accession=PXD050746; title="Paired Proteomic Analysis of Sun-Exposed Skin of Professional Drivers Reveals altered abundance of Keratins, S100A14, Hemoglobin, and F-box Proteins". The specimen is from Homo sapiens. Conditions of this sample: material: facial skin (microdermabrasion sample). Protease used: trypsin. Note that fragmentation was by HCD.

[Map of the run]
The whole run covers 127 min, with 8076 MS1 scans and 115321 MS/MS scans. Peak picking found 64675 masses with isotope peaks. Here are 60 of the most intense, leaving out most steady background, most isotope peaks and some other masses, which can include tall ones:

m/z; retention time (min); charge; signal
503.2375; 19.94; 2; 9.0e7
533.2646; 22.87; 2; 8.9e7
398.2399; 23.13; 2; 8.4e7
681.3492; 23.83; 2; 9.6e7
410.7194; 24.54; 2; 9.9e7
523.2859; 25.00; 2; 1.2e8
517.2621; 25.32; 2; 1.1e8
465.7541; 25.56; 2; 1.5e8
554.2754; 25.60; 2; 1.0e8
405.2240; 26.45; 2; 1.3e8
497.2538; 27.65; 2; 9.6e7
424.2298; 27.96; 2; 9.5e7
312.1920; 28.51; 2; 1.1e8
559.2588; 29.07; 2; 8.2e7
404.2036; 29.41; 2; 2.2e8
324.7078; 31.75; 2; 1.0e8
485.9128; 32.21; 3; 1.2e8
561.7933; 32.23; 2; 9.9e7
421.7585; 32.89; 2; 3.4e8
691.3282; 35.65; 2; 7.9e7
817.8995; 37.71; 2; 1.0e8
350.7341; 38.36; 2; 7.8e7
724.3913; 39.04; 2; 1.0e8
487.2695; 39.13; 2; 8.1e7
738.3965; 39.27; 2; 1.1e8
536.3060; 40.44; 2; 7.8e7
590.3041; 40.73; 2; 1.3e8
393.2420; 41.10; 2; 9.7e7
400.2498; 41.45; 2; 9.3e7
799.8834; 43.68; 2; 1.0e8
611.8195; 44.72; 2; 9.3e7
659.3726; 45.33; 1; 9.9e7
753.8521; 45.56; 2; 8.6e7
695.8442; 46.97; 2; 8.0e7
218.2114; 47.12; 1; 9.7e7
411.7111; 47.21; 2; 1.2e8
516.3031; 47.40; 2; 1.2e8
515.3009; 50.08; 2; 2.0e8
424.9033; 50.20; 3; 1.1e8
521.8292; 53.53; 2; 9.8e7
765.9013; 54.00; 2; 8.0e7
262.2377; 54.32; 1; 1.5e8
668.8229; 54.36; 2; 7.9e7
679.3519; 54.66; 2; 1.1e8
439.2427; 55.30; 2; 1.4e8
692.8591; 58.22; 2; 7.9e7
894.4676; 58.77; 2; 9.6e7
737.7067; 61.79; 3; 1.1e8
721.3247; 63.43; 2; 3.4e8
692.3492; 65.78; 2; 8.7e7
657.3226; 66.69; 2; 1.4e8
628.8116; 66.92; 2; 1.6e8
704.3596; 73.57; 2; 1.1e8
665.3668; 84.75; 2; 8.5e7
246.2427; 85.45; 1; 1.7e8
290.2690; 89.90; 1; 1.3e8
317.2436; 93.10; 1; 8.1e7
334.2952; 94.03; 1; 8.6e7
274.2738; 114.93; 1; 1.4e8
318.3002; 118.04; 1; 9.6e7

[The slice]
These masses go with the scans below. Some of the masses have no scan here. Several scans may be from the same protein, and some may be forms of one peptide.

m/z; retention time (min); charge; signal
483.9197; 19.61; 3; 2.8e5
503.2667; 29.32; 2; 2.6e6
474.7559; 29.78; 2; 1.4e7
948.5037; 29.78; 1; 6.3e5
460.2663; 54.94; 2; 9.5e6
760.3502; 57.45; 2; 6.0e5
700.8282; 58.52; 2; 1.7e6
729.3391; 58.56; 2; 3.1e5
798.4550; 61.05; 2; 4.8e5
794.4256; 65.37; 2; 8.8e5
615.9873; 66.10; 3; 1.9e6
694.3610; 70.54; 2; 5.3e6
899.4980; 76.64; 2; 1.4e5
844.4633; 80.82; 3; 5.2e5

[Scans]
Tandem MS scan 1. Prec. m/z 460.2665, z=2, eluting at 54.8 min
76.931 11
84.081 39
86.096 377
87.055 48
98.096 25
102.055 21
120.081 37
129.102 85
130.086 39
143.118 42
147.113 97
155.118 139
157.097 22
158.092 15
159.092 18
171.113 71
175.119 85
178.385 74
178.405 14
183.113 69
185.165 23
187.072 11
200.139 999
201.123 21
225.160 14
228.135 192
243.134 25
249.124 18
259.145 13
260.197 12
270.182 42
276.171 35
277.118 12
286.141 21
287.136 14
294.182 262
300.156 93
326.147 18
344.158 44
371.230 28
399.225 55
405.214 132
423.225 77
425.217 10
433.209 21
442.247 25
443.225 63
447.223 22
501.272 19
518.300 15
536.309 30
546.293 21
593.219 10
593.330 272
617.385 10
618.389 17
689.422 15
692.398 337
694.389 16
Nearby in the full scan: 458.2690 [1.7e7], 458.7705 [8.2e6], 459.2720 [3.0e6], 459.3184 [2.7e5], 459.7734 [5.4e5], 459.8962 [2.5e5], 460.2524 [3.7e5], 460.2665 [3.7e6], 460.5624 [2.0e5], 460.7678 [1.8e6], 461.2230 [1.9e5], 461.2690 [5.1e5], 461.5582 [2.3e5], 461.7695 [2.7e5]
Ions assigned:
y(1): 147.113
y(2): 294.182
y(3): 423.225
y(4): 536.309
y(5): 593.330
y(6): 692.398
b(2): 228.135
y(1)-H2O: 129.102
y(1)-NH3: 130.086
y(2)-H2O: 276.171
y(3)-H2O: 405.214
y(4)-H2O: 518.300
a(1): 87.055
a(2): 200.139
int GI-CO: 143.118
int VG: 157.097
int GI: 171.113
int IE: 243.134
int EF-CO: 249.124
int LVG: 270.182
int EF: 277.118
int GIE: 300.156
int VGIE: 399.225
int GIEF: 447.223
immonium K-NH3: 84.081
immonium L/I: 86.096
immonium E: 102.055
immonium F: 120.081
Call: [Carbamidomethyl]-GLVGIEFK - 70%
From: Desmoplakin (DSP, P15924), if the peptide is right

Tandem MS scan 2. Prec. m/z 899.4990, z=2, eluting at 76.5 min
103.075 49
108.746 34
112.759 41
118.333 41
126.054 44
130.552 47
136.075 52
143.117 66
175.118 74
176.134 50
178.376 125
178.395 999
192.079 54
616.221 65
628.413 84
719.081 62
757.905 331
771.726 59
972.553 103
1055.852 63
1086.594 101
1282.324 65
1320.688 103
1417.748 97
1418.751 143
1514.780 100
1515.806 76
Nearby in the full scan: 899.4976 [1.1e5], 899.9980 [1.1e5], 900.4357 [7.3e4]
Ions assigned:
y(1): 175.118
y(5): 628.413
y(8): 972.553
y(9): 1086.594
y(11): 1320.688
y(12): 1417.748
y(13): 1514.780
y(13)++: 757.905
a(2): 143.117
y(12) M+1: 1418.751
Call: GLLPPSFNSQEIQVLR - 90%
From: NADP-dependent malic enzyme (ME1, P48163)

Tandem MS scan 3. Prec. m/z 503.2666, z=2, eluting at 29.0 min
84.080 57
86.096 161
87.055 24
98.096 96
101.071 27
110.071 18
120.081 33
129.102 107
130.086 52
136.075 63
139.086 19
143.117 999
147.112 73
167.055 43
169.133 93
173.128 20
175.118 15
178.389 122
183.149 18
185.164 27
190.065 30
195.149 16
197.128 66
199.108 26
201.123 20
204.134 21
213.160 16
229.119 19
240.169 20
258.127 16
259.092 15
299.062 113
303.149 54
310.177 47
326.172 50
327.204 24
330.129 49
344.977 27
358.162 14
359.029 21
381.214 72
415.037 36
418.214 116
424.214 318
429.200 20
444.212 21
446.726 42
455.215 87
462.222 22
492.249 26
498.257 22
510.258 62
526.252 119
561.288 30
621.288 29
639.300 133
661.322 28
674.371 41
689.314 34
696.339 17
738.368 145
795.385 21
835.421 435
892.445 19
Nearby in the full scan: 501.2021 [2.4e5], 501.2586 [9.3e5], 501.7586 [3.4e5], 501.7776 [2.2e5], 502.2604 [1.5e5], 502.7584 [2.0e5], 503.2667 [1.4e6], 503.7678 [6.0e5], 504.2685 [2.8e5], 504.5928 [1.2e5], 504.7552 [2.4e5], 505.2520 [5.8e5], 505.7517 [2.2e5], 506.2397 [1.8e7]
Ions assigned:
y(1): 147.112
y(2): 310.177
y(3): 381.214
y(4): 510.258
y(5): 639.300
y(6): 738.368
y(7): 835.421
y(7)++: 418.214
y(1)-H2O: 129.102
y(1)-NH3: 130.086
y(4)-H2O: 492.249
y(5)-H2O: 621.288
a(1): 143.117
a(2): 240.169
int PV-CO: 169.133
int PV: 197.128
int VE-CO: 201.123
int VE: 229.119
int EE: 259.092
int PVE: 326.172
int EEA: 330.129
int VEE: 358.162
int VEEA: 429.200
int PVEE: 455.215
int PVEEA: 526.252
int PVEEAY: 689.314
immonium K-NH3: 84.080
immonium L/I: 86.096
immonium Y: 136.075
Call: [Carbamidomethyl]-LPVEEAYK - 40%
From: Desmoplakin (DSP, P15924), if the peptide is right

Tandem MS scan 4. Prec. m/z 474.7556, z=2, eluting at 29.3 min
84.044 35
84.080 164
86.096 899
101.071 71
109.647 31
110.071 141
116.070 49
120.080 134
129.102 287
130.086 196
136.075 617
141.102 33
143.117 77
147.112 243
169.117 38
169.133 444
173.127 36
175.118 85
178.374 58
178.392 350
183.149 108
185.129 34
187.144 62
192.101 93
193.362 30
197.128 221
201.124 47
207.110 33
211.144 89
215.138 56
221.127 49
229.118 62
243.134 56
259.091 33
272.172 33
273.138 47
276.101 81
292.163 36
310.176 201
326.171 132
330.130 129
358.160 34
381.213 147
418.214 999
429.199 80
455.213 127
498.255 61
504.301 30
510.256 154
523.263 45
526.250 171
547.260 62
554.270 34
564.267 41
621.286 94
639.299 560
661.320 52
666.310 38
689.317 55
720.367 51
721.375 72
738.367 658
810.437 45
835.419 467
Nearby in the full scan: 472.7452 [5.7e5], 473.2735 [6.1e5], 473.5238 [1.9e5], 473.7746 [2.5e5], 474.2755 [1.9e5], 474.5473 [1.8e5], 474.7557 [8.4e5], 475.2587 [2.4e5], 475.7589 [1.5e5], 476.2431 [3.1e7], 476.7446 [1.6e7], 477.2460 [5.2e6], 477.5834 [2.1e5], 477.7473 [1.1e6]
Ions assigned:
y(1): 147.112
y(2): 310.176
y(3): 381.213
y(4): 510.256
y(5): 639.299
y(6): 738.367
y(7): 835.419
y(7)++: 418.214
b(2): 211.144
y(1)-H2O: 129.102
y(1)-NH3: 130.086
y(5)-H2O: 621.286
a(2): 183.149
int PV-CO: 169.133
int PV: 197.128
int VE-CO: 201.124
int VE: 229.118
int EE: 259.091
int PVE: 326.171
int EEA: 330.130
int VEE: 358.160
int VEEA: 429.199
int PVEE: 455.213
int PVEEA: 526.250
int PVEEAY: 689.317
immonium E-H2O: 84.044
immonium K-NH3: 84.080
immonium L/I: 86.096
immonium Y: 136.075
Call: LPVEEAYK - 99%
From: Desmoplakin (DSP, P15924)

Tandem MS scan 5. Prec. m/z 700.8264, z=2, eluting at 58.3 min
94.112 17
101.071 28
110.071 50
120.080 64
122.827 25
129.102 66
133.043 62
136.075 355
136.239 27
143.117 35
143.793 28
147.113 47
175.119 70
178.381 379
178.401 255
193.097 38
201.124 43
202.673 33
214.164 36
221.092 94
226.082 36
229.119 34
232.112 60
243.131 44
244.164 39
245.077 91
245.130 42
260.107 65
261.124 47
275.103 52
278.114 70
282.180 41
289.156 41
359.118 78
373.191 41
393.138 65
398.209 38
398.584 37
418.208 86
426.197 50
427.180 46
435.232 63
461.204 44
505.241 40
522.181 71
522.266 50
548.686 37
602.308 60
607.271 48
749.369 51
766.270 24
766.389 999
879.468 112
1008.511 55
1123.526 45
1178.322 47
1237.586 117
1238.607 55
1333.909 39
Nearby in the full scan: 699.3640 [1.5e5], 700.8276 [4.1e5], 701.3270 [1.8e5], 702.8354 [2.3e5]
Ions assigned:
y(1): 175.119
y(3): 435.232
y(4): 522.266
y(6): 766.389
y(7): 879.468
y(8): 1008.511
y(9): 1123.526
y(11): 1237.586
b(2): 221.092
b(3): 278.114
b(4): 393.138
b(5): 522.181
y(3)-NH3: 418.208
y(4)-NH3: 505.241
y(6)-NH3: 749.369
a(2): 193.097
int EI: 243.131
int DE: 245.077
int PF: 245.130
int PY: 261.124
int GGDE: 359.118
immonium F: 120.080
immonium Y: 136.075
Call: YGGDEIPFSPYR - 99%
From: Filamin-A (FLNA, P21333)

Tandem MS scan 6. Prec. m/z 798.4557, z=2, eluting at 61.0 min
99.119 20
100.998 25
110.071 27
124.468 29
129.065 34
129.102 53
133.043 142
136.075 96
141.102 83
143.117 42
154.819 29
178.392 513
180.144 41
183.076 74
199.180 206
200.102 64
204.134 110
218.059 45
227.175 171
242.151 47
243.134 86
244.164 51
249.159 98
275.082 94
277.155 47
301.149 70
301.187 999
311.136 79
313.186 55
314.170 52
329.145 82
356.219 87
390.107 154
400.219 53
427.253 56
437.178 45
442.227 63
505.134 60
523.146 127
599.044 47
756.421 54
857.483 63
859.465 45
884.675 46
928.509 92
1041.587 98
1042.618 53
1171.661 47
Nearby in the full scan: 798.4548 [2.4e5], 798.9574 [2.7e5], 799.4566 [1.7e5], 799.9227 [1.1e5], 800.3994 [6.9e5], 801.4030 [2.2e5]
Ions assigned:
y(1): 204.134
y(2): 301.187
y(7): 756.421
y(8): 857.483
y(9): 928.509
y(10): 1041.587
b(2): 227.175
b(3): 356.219
b(4): 427.253
a(2): 199.180
int AQ: 200.102
int QI: 242.151
int LE: 243.134
int EAQ-H2O: 311.136
int AQI: 313.186
int LEA: 314.170
int EAQ: 329.145
int LEAQ: 442.227
Call: LLEAQIATGGIIDPK[Carbamidomethyl] - 60% / LLEAQIATGGIID[Carbamidomethyl]PK - 5%
Positional isomers that this scan does not fully resolve.
From: Desmoplakin (DSP, P15924), if the peptide is right

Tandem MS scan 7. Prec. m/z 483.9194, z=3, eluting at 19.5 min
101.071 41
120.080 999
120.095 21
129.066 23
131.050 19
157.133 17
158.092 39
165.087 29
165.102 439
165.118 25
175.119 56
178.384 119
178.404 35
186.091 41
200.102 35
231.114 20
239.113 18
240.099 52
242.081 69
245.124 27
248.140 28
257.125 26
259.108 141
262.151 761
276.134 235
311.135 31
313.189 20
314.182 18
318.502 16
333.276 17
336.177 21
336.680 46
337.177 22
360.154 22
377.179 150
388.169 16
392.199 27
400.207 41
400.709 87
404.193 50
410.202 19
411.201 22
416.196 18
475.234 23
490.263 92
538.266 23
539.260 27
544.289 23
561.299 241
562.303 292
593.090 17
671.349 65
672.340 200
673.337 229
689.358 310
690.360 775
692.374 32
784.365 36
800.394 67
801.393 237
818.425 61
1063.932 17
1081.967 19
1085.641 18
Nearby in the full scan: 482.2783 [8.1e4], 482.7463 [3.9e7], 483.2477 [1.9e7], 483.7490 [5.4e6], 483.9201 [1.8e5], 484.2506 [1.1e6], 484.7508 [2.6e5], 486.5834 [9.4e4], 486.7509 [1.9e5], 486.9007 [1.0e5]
Ions assigned:
y(1): 175.119
y(2): 262.151
y(9)+++: 392.199
b(5): 690.360
b(6)++: 410.202
b(8)++: 538.266
y(1)-NH3: 158.092
y(2)-NH3: 245.124
b(4)-NH3: 544.289
b(5)-H2O: 672.340
b(5)-NH3: 673.337
b(5)-H2O++: 336.680
b(6)-H2O: 801.393
int QQ: 257.125
immonium Q: 101.071
immonium F: 120.080
Call: KFREEEQQLSR - 90%
From: Trichohyalin (TCHH, Q07283)
Probably mixed in: FQQAIDSR [z=2] - b(2) 276.134, y(3) 377.179, b(3) 404.193, y(4) 490.263, y(5) 561.299, y(6) 689.358

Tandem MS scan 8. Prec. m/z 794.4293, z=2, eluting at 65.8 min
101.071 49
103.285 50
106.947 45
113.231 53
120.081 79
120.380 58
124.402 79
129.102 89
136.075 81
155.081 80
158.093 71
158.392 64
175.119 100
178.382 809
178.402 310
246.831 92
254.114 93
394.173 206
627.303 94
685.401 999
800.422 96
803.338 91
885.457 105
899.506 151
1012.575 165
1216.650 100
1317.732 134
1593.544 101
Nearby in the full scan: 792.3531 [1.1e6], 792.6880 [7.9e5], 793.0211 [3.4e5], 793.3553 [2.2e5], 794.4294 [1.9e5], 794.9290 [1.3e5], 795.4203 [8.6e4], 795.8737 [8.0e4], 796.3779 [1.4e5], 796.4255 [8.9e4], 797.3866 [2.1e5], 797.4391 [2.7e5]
Ions assigned:
y(1): 175.119
y(6): 685.401
y(7): 800.422
y(8): 899.506
y(9): 1012.575
y(11): 1216.650
y(12): 1317.732
y(1)-NH3: 158.093
b(3)-NH3: 254.114
b(9)-H2O: 885.457
a(1): 101.071
immonium F: 120.081
Call: QAATGFIVDPVSNLR - 99%
From: Desmoplakin (DSP, P15924)

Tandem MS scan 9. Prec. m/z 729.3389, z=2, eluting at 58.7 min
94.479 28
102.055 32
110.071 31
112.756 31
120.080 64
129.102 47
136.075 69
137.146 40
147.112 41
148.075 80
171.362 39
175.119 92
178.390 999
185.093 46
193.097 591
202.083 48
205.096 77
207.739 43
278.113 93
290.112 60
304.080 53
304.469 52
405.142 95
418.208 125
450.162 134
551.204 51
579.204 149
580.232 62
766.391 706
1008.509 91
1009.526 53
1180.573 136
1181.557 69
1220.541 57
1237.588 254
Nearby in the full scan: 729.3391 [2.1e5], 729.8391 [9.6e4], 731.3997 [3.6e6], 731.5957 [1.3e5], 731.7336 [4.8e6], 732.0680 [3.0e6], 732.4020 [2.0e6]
Relative to scan 5, this peptide measures about 57.02 Da heavier. The peaks in common include that scan's y(1), y(6), y(8) and y(11). Moved by the same mass: that scan's b(2) to 278.113, b(4) to 450.162, b(5) to 579.204, y(9) to 1180.573 (y(10) here).
Ions assigned:
y(1): 175.119
y(6): 766.391
y(8): 1008.509
y(10): 1180.573
y(11): 1237.588
b(2): 278.113
b(4): 450.162
b(5): 579.204
y(3)-NH3: 418.208
y(11)-NH3: 1220.541
a(1): 193.097
int SP: 185.093
immonium E: 102.055
immonium F: 120.080
immonium Y: 136.075
Call: [Carbamidomethyl]-YGGDEIPFSPYR - 70%
From: Filamin-A (FLNA, P21333), if the peptide is right

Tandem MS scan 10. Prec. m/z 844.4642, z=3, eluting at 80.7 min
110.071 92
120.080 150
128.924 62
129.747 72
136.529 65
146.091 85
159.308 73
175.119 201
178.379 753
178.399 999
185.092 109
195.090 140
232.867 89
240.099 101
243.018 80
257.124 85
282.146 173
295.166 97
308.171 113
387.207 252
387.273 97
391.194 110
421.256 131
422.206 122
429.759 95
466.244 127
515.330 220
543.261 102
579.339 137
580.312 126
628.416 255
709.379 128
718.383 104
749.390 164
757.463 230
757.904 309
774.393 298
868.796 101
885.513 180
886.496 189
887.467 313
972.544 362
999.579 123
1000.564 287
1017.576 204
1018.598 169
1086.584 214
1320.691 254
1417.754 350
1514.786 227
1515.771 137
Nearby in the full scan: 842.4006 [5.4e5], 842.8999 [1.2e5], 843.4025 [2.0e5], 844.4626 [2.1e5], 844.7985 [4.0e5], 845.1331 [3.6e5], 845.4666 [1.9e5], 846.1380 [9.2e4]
Compared with scan 2, this peptide measures about 733.39 Da heavier. The peaks in common include that scan's y(1), y(5), y(8), y(9), y(11), y(12), y(13) and y(13)++.
Ions assigned:
y(1): 175.119
y(3): 387.273
y(4): 515.330
y(5): 628.416
y(6): 757.463
y(7): 885.513
y(8): 972.544
y(9): 1086.584
y(11): 1320.691
y(12): 1417.754
y(12)++: 709.379
y(13): 1514.786
y(13)++: 757.904
b(2): 257.124
b(9): 1017.576
y(13)-NH3++: 749.390
b(2)-NH3: 240.099
b(4)-H2O: 466.244
b(5)-NH3: 580.312
b(7)-NH3: 774.393
b(7)-H2O++: 387.207
b(8)-H2O: 886.496
b(8)-NH3: 887.467
b(9)-H2O: 999.579
b(9)-NH3: 1000.564
int PS: 185.092
int HG: 195.090
int PPS: 282.146
int IHG: 308.171
int IHGL: 421.256
immonium H: 110.071
immonium F: 120.080
Call: QQLNIHGLLPPSFNSQEIQVLR - 99%
From: NADP-dependent malic enzyme (ME1, P48163)

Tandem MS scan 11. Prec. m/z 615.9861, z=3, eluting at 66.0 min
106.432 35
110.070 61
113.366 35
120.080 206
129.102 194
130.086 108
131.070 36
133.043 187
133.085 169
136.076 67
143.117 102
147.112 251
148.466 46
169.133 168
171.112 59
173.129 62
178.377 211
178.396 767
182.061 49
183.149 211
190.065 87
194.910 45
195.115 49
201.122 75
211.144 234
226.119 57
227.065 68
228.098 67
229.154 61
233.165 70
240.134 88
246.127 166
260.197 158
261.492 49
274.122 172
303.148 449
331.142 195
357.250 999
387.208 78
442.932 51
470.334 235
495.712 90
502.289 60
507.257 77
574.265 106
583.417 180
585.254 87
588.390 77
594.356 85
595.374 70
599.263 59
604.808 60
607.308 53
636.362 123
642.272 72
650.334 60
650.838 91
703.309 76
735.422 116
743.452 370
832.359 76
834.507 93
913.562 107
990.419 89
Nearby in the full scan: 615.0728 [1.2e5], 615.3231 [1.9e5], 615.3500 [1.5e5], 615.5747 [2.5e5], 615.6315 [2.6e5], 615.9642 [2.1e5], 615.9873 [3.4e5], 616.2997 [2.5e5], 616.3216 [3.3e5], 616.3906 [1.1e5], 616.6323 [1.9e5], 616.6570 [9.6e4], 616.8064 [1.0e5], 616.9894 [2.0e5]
Ions assigned:
y(1): 147.112
y(2): 260.197
y(3): 357.250
y(4): 470.334
y(5): 583.417
y(6): 743.452
y(8): 913.562
b(2): 331.142
b(4): 574.265
b(5): 703.309
b(6): 832.359
b(8): 990.419
b(8)++: 495.712
y(1)-H2O: 129.102
y(1)-NH3: 130.086
a(1): 190.065
a(2): 303.148
int GL-CO: 143.117
int GL: 171.112
int LP-CO: 183.149
int LP: 211.144
int LC[Carbamidomethyl]-CO: 246.127
int LC[Carbamidomethyl]: 274.122
int LC[Carbamidomethyl]L: 387.208
immonium C(cam): 133.043
Call: [Carbamidomethyl]-C[Carbamidomethyl]IKDEETGLC[Carbamidomethyl]LLPLK - 50% / C[Carbamidomethyl]IKD[Carbamidomethyl]EETGLC[Carbamidomethyl]LLPLK - 10% / C[Carbamidomethyl]IK[Carbamidomethyl]DEETGLC[Carbamidomethyl]LLPLK - 10%
Positional isomers that this scan does not fully resolve.
From: Desmoplakin (DSP, P15924), if the peptide is right

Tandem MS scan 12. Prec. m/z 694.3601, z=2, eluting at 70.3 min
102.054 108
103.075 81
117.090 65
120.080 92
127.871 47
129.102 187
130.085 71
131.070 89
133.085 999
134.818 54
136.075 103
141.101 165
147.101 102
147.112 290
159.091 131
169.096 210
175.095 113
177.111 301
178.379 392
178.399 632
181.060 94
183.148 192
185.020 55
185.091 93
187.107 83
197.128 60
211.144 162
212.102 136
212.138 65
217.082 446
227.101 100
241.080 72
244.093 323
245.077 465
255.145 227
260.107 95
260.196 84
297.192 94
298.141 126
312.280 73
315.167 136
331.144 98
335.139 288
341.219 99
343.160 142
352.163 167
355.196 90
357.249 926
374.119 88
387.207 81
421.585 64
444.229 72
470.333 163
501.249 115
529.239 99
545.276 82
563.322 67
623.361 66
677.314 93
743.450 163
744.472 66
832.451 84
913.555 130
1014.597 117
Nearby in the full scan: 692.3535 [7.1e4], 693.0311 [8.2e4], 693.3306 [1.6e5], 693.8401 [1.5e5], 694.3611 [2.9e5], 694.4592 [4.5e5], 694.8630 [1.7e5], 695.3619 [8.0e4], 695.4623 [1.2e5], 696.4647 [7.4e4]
Ions assigned:
y(1): 147.112
y(2): 260.196
y(3): 357.249
y(4): 470.333
y(6): 743.450
y(8): 913.555
y(9): 1014.597
b(2): 245.077
b(3): 374.119
y(1)-H2O: 129.102
y(1)-NH3: 130.085
y(10)-H2O++: 563.322
a(2): 217.082
int GLC[Carbamidomethyl]: 331.144
int LC[Carbamidomethyl]L: 387.207
int GLC[Carbamidomethyl]L: 444.229
immonium E: 102.054
Call: DEETGLC[Carbamidomethyl]LLPLK - 99%
From: Desmoplakin (DSP, P15924)

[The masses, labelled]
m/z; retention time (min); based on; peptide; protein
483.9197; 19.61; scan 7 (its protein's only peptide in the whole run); KFREEEQQLSR; TCHH (rests on one peptide)
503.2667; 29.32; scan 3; [Carbamidomethyl]-LPVEEAYK (only a guess); DSP, if the peptide is right
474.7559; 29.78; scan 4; LPVEEAYK; DSP
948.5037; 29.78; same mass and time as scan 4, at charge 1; LPVEEAYK; DSP
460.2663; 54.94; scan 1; [Carbamidomethyl]-GLVGIEFK (uncertain); DSP, if the peptide is right
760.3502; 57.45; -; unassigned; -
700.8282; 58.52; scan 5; YGGDEIPFSPYR; FLNA
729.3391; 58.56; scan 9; [Carbamidomethyl]-YGGDEIPFSPYR (uncertain); FLNA, if the peptide is right
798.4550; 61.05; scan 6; LLEAQIATGGIIDPK[Carbamidomethyl] (uncertain); DSP, if the peptide is right
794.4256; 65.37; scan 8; QAATGFIVDPVSNLR; DSP
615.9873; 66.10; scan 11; [Carbamidomethyl]-C[Carbamidomethyl]IKDEETGLC[Carbamidomethyl]LLPLK (uncertain); DSP, if the peptide is right
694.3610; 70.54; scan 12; DEETGLC[Carbamidomethyl]LLPLK; DSP
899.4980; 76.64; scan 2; GLLPPSFNSQEIQVLR; ME1
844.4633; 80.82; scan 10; QQLNIHGLLPPSFNSQEIQVLR; ME1

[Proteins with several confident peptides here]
- Scans 2 and 10: 2 peptides of NADP-dependent malic enzyme (ME1, P48163). These scans cover residues 36-57 of its 572 residues.
- Scans 4, 8 and 12: 3 peptides of Desmoplakin (DSP, P15924). These scans cover residues 2295-2317 and 2436-2447 of its 2871 residues. Scans 1, 3, 6 and 11 may belong here too.